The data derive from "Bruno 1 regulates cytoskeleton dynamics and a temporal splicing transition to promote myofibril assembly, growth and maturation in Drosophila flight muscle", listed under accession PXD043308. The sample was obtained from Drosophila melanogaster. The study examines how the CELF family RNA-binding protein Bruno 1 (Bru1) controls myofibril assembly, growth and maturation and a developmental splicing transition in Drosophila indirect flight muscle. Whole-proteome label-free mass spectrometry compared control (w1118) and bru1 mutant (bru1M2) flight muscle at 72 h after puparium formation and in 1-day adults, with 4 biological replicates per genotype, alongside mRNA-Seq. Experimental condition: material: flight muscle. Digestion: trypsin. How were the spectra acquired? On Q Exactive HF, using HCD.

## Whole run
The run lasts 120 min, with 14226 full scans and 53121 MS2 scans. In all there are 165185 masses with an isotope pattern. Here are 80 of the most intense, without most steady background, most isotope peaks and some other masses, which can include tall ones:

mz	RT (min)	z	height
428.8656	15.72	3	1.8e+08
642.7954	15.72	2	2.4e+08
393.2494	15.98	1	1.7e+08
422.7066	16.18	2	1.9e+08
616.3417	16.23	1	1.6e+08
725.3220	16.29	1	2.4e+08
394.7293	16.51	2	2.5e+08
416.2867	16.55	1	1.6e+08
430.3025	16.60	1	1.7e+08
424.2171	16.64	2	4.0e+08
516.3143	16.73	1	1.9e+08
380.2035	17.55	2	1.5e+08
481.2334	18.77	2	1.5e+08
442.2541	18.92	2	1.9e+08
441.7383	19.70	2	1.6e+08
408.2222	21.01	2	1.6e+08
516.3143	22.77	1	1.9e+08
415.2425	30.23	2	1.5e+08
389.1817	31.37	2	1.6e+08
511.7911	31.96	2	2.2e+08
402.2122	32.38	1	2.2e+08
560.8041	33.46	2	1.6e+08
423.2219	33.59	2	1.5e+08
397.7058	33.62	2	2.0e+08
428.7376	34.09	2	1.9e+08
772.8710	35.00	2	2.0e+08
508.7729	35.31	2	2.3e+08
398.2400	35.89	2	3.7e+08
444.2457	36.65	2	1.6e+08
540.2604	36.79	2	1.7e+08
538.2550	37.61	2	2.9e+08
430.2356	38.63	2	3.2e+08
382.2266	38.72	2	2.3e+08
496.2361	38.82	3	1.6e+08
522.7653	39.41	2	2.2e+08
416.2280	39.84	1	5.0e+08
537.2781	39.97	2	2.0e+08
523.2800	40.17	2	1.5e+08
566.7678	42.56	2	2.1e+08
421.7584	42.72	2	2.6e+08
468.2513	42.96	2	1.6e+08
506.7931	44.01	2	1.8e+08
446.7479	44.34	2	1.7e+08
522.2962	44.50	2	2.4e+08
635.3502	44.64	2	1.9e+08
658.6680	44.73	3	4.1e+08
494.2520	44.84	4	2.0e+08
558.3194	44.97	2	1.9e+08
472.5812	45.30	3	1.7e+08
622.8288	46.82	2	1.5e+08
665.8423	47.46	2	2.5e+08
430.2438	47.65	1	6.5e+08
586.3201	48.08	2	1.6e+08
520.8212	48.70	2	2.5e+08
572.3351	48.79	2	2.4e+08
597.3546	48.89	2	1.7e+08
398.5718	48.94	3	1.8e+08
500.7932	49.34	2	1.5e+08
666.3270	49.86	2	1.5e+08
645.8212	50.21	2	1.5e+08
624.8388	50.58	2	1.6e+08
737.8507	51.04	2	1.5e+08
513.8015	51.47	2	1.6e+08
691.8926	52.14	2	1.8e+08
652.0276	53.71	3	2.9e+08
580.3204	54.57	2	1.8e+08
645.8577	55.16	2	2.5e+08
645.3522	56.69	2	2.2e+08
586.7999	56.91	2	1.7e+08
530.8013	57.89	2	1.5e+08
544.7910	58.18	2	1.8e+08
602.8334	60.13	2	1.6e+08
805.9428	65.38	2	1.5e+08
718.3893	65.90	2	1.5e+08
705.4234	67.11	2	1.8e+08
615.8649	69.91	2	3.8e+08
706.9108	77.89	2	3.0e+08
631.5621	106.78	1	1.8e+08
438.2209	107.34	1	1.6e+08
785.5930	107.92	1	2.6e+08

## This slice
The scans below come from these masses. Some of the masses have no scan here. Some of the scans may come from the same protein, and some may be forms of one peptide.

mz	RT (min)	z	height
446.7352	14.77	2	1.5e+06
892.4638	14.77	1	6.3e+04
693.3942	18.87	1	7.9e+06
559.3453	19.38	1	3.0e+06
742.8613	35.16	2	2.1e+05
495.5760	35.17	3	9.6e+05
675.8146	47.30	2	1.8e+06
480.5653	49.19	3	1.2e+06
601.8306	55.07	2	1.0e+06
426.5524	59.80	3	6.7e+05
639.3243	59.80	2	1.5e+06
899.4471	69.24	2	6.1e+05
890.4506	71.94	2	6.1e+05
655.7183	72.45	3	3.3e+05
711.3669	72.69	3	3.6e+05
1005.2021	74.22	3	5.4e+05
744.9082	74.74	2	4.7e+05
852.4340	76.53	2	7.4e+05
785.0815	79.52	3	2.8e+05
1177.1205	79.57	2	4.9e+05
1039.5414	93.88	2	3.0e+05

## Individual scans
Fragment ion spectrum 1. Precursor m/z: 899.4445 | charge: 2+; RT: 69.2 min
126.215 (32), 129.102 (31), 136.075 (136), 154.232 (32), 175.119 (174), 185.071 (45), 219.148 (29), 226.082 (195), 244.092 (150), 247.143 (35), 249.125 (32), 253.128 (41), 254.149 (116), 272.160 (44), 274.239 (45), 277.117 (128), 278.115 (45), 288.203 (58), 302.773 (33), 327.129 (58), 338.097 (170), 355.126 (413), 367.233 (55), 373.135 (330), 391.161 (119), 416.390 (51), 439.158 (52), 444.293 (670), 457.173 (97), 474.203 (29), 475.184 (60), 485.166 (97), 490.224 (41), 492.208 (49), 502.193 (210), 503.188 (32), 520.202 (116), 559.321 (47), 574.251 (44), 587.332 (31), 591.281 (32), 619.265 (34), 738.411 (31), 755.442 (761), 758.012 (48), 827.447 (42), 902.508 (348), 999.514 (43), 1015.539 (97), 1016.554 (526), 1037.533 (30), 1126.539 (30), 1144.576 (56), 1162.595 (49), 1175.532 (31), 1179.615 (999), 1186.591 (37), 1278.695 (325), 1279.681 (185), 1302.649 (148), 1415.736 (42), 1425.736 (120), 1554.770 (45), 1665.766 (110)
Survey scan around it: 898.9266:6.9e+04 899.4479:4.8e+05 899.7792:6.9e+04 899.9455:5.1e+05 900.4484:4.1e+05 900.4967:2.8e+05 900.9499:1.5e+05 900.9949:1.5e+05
Peaks accounted for: {"y1": 175.119, "y2": 288.203, "y4": 444.293, "y5": 559.321, "y7": 755.442, "y8": 902.508, "y9": 1016.554, "y10": 1179.615, "y11": 1278.695, "y12": 1425.736, "b2": 244.092, "b3": 373.135, "b4": 520.202, "b5": 619.265, "y7-NH3": 738.411, "y9-NH3": 999.514, "y10-NH3": 1162.595, "b2-H2O": 226.082, "b3-H2O": 355.126, "b4-H2O": 502.193, "a4": 492.208, "a5": 591.281, "int. FV-CO": 219.148, "int. FV": 247.143, "int. EF-CO": 249.125, "int. EF": 277.117, "int. YN": 278.115, "int. NEF": 391.161, "Y immonium": 136.075}
Top hit: ENEFVYNFPVDGVIR
Posterior probability: 0.99
Close rivals: none close
From: GM14286p (Pdp, Q9W3Q1)

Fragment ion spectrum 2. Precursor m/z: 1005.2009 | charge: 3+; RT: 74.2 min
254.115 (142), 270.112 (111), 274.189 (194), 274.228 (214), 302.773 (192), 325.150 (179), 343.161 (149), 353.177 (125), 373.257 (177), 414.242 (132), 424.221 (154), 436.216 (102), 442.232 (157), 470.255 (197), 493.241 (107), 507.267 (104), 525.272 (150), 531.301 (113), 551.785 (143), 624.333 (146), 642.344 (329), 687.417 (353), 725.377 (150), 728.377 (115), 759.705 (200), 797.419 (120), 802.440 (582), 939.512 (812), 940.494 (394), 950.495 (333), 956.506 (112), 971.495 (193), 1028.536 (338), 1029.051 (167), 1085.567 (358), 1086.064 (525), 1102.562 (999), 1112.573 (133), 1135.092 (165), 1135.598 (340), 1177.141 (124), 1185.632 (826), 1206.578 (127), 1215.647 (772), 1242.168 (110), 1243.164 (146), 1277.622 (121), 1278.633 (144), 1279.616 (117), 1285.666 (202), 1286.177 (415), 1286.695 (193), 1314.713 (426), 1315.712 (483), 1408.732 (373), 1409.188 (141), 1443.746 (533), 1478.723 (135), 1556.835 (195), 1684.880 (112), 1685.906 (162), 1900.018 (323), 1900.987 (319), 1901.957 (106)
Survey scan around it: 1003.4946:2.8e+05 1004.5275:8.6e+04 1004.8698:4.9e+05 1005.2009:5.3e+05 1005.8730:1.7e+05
Peaks accounted for: {"y2": 274.189, "y3": 373.257, "y6": 687.417, "y7": 802.440, "y8": 939.512, "y8^2": 470.255, "y16": 1901.957, "y22^2": 1243.164, "y23^2": 1286.695, "b5": 442.232, "b7": 642.344, "b10": 956.506, "b12": 1112.573, "b4-H2O": 353.177, "b5-H2O": 424.221, "b7-H2O": 624.333, "b8-H2O": 725.377, "b20-H2O^2": 1029.051, "int. VS(fo)Q-H2O": 325.150, "int. VS(fo)Q": 343.161}
Top hit: VPSSASITVNGVS(fo)QQLEVLHHDNTVVVR
Posterior probability: 0.25
Close rivals: none close
From: Glucosidase II subunit alpha (GCS2alpha, Q7KMM4), if the peptide is right

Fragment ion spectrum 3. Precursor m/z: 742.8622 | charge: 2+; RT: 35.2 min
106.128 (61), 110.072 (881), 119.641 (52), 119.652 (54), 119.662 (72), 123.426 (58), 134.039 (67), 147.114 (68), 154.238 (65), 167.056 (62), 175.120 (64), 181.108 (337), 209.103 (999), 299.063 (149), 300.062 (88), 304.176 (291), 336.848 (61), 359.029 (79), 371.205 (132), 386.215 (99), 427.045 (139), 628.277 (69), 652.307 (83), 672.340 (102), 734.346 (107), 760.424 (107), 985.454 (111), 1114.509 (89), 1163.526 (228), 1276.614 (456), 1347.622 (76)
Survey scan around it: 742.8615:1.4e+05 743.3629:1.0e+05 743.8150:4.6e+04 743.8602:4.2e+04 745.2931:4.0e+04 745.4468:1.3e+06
Peaks accounted for: {"y1": 147.114, "y3": 371.205, "y11": 1163.526, "y12": 1276.614, "b2": 209.103, "b7": 652.307, "b11": 1114.509, "b3-H2O": 304.176, "a2": 181.108, "parent-NH3^2": 734.346, "H immonium": 110.072}
Top hit: HALGGTDYGIEHSK
Posterior probability: 0.90
Close rivals: none close
From: GM14286p (Pdp, Q9W3Q1)

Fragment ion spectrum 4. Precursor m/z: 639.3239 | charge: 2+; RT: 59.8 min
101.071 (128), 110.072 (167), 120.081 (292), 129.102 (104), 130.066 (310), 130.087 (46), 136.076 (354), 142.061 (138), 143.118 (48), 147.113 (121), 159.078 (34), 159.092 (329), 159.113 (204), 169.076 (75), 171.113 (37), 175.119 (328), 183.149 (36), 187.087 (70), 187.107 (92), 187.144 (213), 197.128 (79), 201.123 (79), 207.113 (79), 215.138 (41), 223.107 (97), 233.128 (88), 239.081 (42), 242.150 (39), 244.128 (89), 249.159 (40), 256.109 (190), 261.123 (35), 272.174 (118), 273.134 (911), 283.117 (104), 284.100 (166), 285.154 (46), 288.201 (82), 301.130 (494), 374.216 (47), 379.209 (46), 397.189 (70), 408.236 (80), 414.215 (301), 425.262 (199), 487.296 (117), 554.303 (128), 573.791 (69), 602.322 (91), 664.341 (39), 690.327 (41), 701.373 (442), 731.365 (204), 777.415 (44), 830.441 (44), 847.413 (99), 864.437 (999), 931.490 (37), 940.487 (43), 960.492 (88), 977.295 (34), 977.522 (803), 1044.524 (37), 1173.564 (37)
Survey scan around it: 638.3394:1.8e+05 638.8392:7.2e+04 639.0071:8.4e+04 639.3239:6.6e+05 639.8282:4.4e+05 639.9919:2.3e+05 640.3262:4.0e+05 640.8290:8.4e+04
Peaks accounted for: {"y1": 175.119, "y2": 288.201, "y3": 425.262, "y4": 554.303, "y5": 701.373, "y6": 864.437, "y7": 977.522, "b2": 301.130, "b3": 414.215, "y3-NH3": 408.236, "y6-NH3": 847.413, "y7-NH3": 960.492, "y8-NH3^2": 573.791, "b2-H2O": 283.117, "b2-NH3": 284.100, "b3-NH3": 397.189, "a2": 273.134, "H immonium": 110.072, "F immonium": 120.081, "Y immonium": 136.076, "W immonium": 159.092}
Top hit: NWLYFEHLR
Posterior probability: 0.99
Close rivals: none close
From: Glucosidase II subunit alpha (GCS2alpha, Q7KMM4)

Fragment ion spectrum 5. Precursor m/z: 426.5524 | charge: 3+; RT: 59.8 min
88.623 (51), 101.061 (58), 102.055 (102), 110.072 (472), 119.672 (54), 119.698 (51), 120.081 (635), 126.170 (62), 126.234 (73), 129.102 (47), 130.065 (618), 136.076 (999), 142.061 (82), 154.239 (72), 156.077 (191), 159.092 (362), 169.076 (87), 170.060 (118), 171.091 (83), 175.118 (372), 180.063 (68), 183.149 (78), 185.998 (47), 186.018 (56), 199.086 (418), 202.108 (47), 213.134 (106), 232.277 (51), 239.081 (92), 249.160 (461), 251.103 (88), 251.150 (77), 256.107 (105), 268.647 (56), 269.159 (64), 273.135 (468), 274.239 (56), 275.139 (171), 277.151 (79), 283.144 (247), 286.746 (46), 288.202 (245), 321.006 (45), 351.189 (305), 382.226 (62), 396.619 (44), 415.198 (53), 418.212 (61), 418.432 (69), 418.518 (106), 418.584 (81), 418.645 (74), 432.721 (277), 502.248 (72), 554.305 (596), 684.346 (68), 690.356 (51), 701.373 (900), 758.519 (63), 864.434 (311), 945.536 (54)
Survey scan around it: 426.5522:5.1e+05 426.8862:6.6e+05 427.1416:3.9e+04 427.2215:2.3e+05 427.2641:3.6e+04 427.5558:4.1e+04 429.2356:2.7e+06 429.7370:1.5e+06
The same neutral mass as scan 4, in a different charge state and at about the same time. Shared peaks include scan 4's y1, y2, y4, y5 and y6.
Peaks accounted for: {"y1": 175.118, "y2": 288.202, "y3^2": 213.134, "y4": 554.305, "y5": 701.373, "y5^2": 351.189, "y6": 864.434, "y6^2": 432.721, "y4-H2O^2": 268.647, "y5-NH3": 684.346, "a2": 273.135, "int. HL": 251.150, "E immonium": 102.055, "H immonium": 110.072, "F immonium": 120.081, "Y immonium": 136.076, "W immonium": 159.092}
Top hit: NWLYFEHLR
Posterior probability: 0.99
Close rivals: none close
From: Glucosidase II subunit alpha (GCS2alpha, Q7KMM4)

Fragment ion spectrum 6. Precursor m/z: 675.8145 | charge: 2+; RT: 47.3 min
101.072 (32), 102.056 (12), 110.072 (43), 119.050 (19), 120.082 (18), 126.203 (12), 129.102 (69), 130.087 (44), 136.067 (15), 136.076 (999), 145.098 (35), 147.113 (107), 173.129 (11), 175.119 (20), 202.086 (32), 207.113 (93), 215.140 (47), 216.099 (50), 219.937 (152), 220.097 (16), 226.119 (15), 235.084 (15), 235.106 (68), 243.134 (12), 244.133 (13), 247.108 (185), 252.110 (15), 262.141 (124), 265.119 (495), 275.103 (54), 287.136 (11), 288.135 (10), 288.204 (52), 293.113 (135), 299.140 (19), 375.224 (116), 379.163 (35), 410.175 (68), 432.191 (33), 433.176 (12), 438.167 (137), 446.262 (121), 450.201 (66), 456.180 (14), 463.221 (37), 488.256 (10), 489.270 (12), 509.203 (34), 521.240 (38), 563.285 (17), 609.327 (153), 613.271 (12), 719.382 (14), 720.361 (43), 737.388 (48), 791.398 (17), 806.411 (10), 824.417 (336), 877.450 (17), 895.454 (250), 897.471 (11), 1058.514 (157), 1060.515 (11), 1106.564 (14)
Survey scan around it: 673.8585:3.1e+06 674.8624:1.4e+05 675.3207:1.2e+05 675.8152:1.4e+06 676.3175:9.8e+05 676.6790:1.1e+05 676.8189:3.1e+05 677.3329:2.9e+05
Peaks accounted for: {"y1": 147.113, "y2": 262.141, "y3": 375.224, "y4": 446.262, "y5": 609.327, "y6": 737.388, "y7": 824.417, "y8": 895.454, "y9": 1058.514, "b2": 293.113, "b3": 456.180, "y1-H2O": 129.102, "y1-NH3": 130.087, "y2-H2O": 244.133, "y6-H2O": 719.382, "y6-NH3": 720.361, "y7-H2O": 806.411, "y8-H2O": 877.450, "b2-H2O": 275.103, "b3-H2O": 438.167, "b4-H2O": 509.203, "a1": 102.056, "a2": 265.119, "int. YA-CO": 207.113, "int. SQ": 216.099, "int. YA": 235.106, "int. ASQ": 287.136, "int. SQY": 379.163, "int. YASQ": 450.201, "int. YALD": 463.221, "Q immonium": 101.072, "Y immonium": 136.076}
Top hit: EYYASQYALDK
Posterior probability: 0.99
Close rivals: none close
From: Glucosidase II subunit alpha (GCS2alpha, Q7KMM4)

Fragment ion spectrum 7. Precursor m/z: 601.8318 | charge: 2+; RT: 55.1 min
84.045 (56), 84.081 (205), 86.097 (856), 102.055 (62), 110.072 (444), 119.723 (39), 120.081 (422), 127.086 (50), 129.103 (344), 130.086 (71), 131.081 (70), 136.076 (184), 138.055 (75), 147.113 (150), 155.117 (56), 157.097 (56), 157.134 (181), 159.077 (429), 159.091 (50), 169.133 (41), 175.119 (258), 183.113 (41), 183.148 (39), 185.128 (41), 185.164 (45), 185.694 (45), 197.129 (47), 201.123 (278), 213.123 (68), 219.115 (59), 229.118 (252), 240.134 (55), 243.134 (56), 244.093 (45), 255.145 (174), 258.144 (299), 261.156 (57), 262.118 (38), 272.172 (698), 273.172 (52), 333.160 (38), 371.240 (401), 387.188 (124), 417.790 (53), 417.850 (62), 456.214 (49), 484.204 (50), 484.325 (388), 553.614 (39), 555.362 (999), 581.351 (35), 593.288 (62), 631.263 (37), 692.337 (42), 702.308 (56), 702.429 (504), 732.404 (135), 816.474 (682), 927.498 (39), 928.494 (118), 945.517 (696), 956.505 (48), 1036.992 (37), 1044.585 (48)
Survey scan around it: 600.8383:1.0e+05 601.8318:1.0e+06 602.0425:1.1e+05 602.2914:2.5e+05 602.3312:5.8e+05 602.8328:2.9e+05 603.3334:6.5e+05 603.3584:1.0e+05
Peaks accounted for: {"y1": 175.119, "y2": 272.172, "y3": 371.240, "y4": 484.325, "y5": 555.362, "y6": 702.429, "y7": 816.474, "y8": 945.517, "y9": 1044.585, "b2": 159.077, "b3": 258.144, "b4": 387.188, "y2-NH3": 255.145, "y8-H2O": 927.498, "y8-NH3": 928.494, "b3-H2O": 240.134, "b5-NH3": 484.204, "b7-NH3": 702.308, "a2": 131.081, "int. GV-CO": 129.103, "int. GV": 157.097, "int. AI-CO": 157.134, "int. VP-CO": 169.133, "int. AI": 185.128, "int. VP": 197.129, "int. VE-CO": 201.123, "int. FA": 219.115, "int. VE": 229.118, "int. EN": 244.093, "int. NF": 262.118, "E-H2O immonium": 84.045, "L/I immonium": 86.097, "E immonium": 102.055, "F immonium": 120.081}
Top hit: TGVENFAIVPR
Posterior probability: 0.99
Close rivals: none close
From: Xaa-Pro dipeptidase (Dip-C, Q9VG79)

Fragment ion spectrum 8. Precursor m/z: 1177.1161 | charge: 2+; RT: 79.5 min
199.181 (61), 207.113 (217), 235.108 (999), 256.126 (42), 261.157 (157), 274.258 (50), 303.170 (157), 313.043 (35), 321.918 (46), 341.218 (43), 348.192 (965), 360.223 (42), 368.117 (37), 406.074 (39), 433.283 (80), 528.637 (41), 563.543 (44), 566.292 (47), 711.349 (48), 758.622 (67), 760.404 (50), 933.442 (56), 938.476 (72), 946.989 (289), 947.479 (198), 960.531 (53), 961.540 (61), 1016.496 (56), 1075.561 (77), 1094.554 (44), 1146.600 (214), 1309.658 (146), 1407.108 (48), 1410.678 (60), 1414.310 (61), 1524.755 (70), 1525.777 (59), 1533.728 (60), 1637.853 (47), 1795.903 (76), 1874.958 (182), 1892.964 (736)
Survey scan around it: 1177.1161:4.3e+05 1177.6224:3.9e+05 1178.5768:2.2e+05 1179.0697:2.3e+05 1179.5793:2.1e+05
Peaks accounted for: {"y2": 261.157, "y3": 360.223, "y9": 960.531, "y10": 1075.561, "y11": 1146.600, "y12": 1309.658, "y14": 1524.755, "y15": 1637.853, "y17": 1795.903, "y18": 1892.964, "y18^2": 946.989, "b2": 235.108, "b3": 348.192, "y18-H2O": 1874.958, "y18-NH3^2": 938.476, "a2": 207.113, "y9 iso1": 961.540}
Top hit: YALIPGTLNTYADSLTADLVNK
Posterior probability: 0.99
Close rivals: none close
From: Glucosidase II subunit alpha (GCS2alpha, Q7KMM4)

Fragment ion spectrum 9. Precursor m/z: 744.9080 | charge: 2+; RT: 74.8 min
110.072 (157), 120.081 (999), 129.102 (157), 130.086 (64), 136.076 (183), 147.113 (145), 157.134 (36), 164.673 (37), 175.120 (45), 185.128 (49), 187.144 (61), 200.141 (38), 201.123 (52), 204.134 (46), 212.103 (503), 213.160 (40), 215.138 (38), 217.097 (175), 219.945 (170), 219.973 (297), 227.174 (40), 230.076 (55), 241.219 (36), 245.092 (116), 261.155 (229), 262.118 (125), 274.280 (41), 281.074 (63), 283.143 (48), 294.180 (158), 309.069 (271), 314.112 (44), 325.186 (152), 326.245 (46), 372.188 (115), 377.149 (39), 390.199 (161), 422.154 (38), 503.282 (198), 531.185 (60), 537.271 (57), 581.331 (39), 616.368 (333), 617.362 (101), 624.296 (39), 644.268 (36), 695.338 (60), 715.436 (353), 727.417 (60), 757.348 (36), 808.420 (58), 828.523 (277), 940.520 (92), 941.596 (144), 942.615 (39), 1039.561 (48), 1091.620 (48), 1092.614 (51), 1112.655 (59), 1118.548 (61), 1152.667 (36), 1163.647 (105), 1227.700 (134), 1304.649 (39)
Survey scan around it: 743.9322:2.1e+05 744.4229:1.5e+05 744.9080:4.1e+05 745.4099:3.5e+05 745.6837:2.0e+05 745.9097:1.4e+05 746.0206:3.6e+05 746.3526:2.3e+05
Peaks accounted for: {"y1": 147.113, "y2": 204.134, "y3": 261.155, "y4": 390.199, "y5": 503.282, "y6": 616.368, "y7": 715.436, "y8": 828.523, "y9": 941.596, "y11": 1112.655, "y12": 1227.700, "b2": 262.118, "b3": 377.149, "y1-H2O": 129.102, "y1-NH3": 130.086, "y4-H2O": 372.188, "b2-NH3": 245.092, "b5-NH3": 531.185, "b6-NH3": 644.268, "b7-NH3": 757.348, "int. LV": 213.160, "int. LL": 227.174, "int. ND": 230.076, "int. LLV": 326.245, "F immonium": 120.081}
Top hit: FNDGNLLVLLEGGK
Posterior probability: 0.99
Close rivals: none close
From: Xaa-Pro dipeptidase (Dip-C, Q9VG79)

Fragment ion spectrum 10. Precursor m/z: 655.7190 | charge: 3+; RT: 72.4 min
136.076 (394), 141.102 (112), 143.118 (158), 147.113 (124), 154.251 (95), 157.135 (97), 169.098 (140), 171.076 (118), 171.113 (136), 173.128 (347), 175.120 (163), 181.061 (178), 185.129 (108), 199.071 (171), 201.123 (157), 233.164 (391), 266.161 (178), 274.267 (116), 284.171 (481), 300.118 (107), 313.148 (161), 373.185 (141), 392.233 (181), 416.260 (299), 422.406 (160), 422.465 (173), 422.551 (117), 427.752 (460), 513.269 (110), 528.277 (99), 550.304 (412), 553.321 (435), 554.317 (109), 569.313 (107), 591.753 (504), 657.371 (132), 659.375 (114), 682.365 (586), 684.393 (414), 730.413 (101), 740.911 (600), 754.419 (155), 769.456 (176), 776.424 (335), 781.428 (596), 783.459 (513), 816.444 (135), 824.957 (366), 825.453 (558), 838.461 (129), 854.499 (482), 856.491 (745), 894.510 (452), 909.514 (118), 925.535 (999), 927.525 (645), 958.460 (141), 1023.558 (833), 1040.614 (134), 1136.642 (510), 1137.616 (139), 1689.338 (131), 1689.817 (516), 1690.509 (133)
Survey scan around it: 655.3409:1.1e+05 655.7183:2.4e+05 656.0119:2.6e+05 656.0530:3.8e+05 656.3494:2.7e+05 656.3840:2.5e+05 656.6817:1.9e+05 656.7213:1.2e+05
Peaks accounted for: {"y1": 147.113, "y2": 284.171, "y7": 769.456, "y8": 856.491, "y9": 927.525, "y10": 1040.614, "b6": 684.393, "b7": 783.459, "b7^2": 392.233, "b8": 854.499, "b8^2": 427.752, "b9": 925.535, "y2-H2O": 266.161, "y9-H2O": 909.514}
Top hit: KVDVEIVAALASLGTTIHK
Posterior probability: 0.99
Close rivals: none close
From: Adenylosuccinate lyase (Adsl, Q95SP9)
Likely also present: ESTPAGSSLIELVEHGIAR, 3+, precursor 656.01. Ions: y1 175.120, y4 416.260, y5 553.321, y6 682.365, y7 781.428, y8 894.510, y9 1023.558, y10 1136.642

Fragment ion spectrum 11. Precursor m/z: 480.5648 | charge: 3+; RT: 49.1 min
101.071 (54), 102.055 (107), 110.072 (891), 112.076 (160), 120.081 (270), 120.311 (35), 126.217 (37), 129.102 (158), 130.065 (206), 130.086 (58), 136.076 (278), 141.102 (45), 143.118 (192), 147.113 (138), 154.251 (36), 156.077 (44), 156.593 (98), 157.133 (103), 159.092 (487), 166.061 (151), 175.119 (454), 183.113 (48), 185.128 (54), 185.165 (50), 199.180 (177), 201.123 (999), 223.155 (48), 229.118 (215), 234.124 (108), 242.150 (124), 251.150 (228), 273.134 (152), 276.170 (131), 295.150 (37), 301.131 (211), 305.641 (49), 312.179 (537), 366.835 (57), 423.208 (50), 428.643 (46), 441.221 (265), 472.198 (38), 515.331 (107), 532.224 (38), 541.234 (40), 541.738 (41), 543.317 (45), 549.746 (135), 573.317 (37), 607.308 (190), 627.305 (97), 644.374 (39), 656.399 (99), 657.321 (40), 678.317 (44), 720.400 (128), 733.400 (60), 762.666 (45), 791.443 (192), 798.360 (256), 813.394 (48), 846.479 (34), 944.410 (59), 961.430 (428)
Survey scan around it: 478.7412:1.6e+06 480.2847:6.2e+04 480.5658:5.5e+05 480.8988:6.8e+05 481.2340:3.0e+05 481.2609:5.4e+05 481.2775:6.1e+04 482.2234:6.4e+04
Peaks accounted for: {"y1": 175.119, "y2": 312.179, "y2^2": 156.593, "y3": 441.221, "y4": 627.305, "y6": 798.360, "y7": 961.430, "y8^2": 549.746, "y8^3": 366.835, "b2": 229.118, "b7": 813.394, "y2-NH3": 295.150, "y3-H2O": 423.208, "y4-NH3^2": 305.641, "y7-NH3": 944.410, "y8-NH3^2": 541.234, "a2": 201.123, "int. IH-CO": 223.155, "int. IH": 251.150, "int. HY-CO": 273.134, "int. HY": 301.131, "int. HYGN": 472.198, "E immonium": 102.055, "H immonium": 110.072, "Y immonium": 136.076, "W immonium": 159.092, "y8-NH3^2 iso1": 541.738}
Top hit: DLIHYGNWEHR
Posterior probability: 0.99
Close rivals: none close
From: Glucosidase II subunit alpha (GCS2alpha, Q7KMM4)

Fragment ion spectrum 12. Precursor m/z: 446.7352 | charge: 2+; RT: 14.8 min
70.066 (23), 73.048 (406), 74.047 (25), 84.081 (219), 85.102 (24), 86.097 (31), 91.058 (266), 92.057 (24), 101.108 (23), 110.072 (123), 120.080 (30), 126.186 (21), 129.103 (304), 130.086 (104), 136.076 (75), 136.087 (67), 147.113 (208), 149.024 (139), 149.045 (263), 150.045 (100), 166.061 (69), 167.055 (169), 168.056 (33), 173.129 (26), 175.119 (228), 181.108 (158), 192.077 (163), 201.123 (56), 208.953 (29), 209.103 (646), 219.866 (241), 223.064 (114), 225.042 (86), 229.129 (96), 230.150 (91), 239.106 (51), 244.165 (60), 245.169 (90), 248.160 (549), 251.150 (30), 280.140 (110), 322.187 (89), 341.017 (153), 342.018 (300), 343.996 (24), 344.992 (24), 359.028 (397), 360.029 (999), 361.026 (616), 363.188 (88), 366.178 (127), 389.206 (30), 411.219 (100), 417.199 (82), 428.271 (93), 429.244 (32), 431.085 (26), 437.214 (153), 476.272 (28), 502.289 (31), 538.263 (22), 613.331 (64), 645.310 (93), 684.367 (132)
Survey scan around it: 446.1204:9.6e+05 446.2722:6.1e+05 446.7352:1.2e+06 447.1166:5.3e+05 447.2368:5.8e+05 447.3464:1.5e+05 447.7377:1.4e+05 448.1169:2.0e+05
Peaks accounted for: {"y1": 147.113, "y2": 248.160, "y3": 363.188, "y4": 476.272, "y5": 613.331, "y6": 684.367, "y7^2": 411.219, "b2": 209.103, "b3": 280.140, "b4": 417.199, "b6": 645.310, "y1-H2O": 129.103, "y1-NH3": 130.086, "y2-H2O": 230.150, "a2": 181.108, "a4": 389.206, "int. AHI": 322.187, "int. HID": 366.178, "int. AHID": 437.214, "K-NH3 immonium": 84.081, "L/I immonium": 86.097, "K immonium": 101.108, "H immonium": 110.072}
Top hit: AHAHIDTK
Posterior probability: 0.99
Close rivals: none close
From: Glucosidase II subunit alpha (GCS2alpha, Q7KMM4)

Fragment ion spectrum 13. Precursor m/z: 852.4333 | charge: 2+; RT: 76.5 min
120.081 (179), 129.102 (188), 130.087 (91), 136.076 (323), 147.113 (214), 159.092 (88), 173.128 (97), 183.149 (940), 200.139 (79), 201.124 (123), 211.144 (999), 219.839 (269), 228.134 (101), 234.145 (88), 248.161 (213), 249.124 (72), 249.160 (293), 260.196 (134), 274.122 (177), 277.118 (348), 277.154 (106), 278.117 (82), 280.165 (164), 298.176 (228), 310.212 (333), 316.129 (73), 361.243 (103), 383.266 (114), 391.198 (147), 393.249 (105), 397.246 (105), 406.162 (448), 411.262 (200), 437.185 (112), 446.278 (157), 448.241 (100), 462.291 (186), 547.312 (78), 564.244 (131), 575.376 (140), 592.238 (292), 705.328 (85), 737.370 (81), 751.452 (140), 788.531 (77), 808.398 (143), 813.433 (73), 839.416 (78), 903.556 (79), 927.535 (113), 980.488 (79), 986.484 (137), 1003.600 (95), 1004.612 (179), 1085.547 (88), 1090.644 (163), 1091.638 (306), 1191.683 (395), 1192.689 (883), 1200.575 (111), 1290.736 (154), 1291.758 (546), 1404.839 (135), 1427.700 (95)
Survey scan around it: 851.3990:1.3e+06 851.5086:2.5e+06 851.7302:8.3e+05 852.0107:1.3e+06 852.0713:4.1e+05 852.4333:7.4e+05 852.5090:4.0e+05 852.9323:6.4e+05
Peaks accounted for: {"y1": 147.113, "y2": 234.145, "y4": 448.241, "y5": 547.312, "y7": 839.416, "y8": 986.484, "y9": 1085.547, "y10": 1200.575, "y12": 1427.700, "b2": 277.154, "b3": 391.198, "y1-H2O": 129.102, "y1-NH3": 130.087, "a2": 249.160, "F immonium": 120.081, "Y immonium": 136.076}
Top hit: LYNLDVFEYVVDSK
Posterior probability: 0.99
Close rivals: none close
From: Glucosidase II subunit alpha (GCS2alpha, Q7KMM4)

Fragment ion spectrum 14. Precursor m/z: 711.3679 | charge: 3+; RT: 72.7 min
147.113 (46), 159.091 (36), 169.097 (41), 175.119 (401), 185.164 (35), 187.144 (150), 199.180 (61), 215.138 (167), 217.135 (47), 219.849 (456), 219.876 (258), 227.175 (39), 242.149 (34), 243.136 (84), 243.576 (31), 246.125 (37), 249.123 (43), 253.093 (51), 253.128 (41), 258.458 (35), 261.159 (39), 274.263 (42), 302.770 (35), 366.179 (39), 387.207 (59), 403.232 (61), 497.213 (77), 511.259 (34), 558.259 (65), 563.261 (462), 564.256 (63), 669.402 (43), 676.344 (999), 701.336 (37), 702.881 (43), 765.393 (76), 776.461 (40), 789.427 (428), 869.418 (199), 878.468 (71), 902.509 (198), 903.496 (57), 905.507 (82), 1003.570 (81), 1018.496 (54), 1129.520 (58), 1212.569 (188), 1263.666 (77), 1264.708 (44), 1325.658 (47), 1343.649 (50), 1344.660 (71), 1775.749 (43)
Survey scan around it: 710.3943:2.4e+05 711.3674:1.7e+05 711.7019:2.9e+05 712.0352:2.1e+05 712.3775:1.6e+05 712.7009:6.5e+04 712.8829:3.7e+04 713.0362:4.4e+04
Peaks accounted for: {"y1": 175.119, "y3": 403.232, "y4": 563.261, "y5": 676.344, "y6": 789.427, "y7": 902.509, "y8": 1003.570, "y10": 1263.666, "b8": 869.418, "b10": 1129.520, "b12": 1343.649, "b11-H2O": 1212.569, "b12-H2O": 1325.658, "int. TL-CO": 187.144, "int. LI-CO": 199.180, "int. TL": 215.138, "int. LI": 227.175, "int. HD": 253.093, "int. LHD": 366.179, "int. IIC(cam)": 387.207, "int. MLHD": 497.213, "b12 iso1": 1344.660}
Top hit: ASTLMLHDPYTLIIC(cam)LDR
Posterior probability: 0.90
Close rivals: none close
From: Glucosidase II subunit alpha (GCS2alpha, Q7KMM4)

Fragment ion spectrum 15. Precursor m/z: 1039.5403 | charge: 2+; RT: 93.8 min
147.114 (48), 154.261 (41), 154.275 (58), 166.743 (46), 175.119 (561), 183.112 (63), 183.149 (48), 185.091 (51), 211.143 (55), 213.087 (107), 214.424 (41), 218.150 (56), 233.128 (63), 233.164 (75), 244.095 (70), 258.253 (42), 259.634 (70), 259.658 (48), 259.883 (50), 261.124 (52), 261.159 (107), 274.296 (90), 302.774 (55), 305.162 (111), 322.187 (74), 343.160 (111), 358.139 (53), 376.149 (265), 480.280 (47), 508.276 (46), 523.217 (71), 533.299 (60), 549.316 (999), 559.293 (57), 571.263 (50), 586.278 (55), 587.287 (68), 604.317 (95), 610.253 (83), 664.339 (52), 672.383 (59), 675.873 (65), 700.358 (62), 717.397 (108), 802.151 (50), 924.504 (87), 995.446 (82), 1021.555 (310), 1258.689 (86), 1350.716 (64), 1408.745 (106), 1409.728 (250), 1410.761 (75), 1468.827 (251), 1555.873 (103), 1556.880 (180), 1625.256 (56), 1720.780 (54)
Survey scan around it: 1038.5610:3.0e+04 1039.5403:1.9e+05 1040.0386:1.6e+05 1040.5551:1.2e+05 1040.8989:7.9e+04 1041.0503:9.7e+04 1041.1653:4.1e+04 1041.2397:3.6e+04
Peaks accounted for: {"y1": 147.114, "y2": 218.150, "y11": 1258.689, "y13": 1468.827, "y14": 1555.873, "b2": 213.087, "b3": 376.149, "b4": 523.217, "b5": 610.253, "y16-H2O^2": 924.504, "b3-H2O": 358.139, "a2": 185.091, "y14 iso1": 1556.880}
Top hit: DPYFSPILEQLDTILDAK
Posterior probability: 0.90
Close rivals: none close
From: Adenylosuccinate lyase (Adsl, Q95SP9)

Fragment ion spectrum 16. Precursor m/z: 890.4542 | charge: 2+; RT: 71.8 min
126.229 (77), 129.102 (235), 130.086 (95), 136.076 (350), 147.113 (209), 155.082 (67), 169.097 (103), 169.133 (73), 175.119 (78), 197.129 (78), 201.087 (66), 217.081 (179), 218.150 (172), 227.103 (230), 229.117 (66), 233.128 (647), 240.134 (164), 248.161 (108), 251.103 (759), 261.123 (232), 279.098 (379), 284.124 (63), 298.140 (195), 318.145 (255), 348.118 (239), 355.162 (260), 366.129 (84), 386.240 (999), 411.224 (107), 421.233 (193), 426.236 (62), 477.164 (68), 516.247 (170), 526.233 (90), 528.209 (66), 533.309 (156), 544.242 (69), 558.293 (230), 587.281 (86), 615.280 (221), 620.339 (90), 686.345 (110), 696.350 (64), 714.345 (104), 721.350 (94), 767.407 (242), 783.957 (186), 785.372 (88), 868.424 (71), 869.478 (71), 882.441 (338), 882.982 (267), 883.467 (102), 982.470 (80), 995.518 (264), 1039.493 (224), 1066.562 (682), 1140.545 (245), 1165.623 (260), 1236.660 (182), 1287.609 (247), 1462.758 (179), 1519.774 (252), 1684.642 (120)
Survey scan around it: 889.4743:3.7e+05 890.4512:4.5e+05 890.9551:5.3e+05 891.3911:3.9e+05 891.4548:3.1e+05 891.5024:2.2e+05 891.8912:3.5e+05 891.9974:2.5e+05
Peaks accounted for: {"y1": 147.113, "y2": 218.150, "y4": 386.240, "y5": 533.309, "y6": 620.339, "y7": 767.407, "y8": 882.441, "y9": 995.518, "y10": 1066.562, "y11": 1165.623, "y12": 1236.660, "y14": 1462.758, "y15": 1519.774, "b2": 261.123, "b3": 318.145, "b5": 544.242, "b6": 615.280, "b7": 714.345, "y1-H2O": 129.102, "y1-NH3": 130.086, "b5-H2O": 526.233, "a2": 233.128, "a5": 516.247, "a6": 587.281, "int. GP": 155.082, "int. PA": 169.097, "int. EA": 201.087, "int. PE": 227.103, "int. LD": 229.117, "int. PAA": 240.134, "int. GPE": 284.124, "int. PEA": 298.140, "int. GPEA": 355.162, "Y immonium": 136.076}
Top hit: PYGPEAVALDFSFPAAK
Posterior probability: 0.99
Close rivals: none close
From: Glucosidase II subunit alpha (GCS2alpha, Q7KMM4)

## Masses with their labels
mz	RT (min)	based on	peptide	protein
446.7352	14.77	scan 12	AHAHIDTK	GCS2alpha
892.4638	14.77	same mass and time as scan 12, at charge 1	AHAHIDTK	GCS2alpha
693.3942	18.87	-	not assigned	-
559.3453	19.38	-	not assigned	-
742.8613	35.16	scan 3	HALGGTDYGIEHSK	Pdp
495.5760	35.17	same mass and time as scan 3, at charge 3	HALGGTDYGIEHSK	Pdp
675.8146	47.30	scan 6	EYYASQYALDK	GCS2alpha
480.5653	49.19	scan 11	DLIHYGNWEHR	GCS2alpha
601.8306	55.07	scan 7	TGVENFAIVPR	Dip-C
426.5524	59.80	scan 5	NWLYFEHLR	GCS2alpha
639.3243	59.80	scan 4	NWLYFEHLR	GCS2alpha
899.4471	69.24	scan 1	ENEFVYNFPVDGVIR	Pdp
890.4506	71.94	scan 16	PYGPEAVALDFSFPAAK	GCS2alpha
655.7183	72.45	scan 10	KVDVEIVAALASLGTTIHK	Adsl
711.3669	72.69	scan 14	ASTLMLHDPYTLIIC(cam)LDR	GCS2alpha
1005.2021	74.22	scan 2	VPSSASITVNGVS(fo)QQLEVLHHDNTVVVR (only a guess)	GCS2alpha, if the peptide is right
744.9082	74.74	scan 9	FNDGNLLVLLEGGK	Dip-C
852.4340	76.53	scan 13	LYNLDVFEYVVDSK	GCS2alpha
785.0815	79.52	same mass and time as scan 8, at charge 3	YALIPGTLNTYADSLTADLVNK	GCS2alpha
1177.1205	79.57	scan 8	YALIPGTLNTYADSLTADLVNK	GCS2alpha
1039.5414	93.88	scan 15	DPYFSPILEQLDTILDAK	Adsl

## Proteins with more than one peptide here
- Scans 1 and 3: 2 peptides of GM14286p (Pdp, Q9W3Q1). These scans cover residues 45-59 and 414-427 of its 475 residues.
- Scans 4, 5, 6, 8, 11, 12, 13, 14 and 16: 8 peptides of Glucosidase II subunit alpha (GCS2alpha, Q7KMM4). These scans cover residues 48-69, 160-168, 218-234, 259-272, 497-507, 537-547, 652-659 and 801-818 of its 924 residues. Scan 2 may belong here too.
- Scans 7 and 9: 2 peptides of Xaa-Pro dipeptidase (Dip-C, Q9VG79). These scans cover residues 38-51 and 464-474 of its 491 residues.
- Scans 10 and 15: 2 peptides of Adenylosuccinate lyase (Adsl, Q95SP9). These scans cover residues 241-259 and 425-442 of its 481 residues.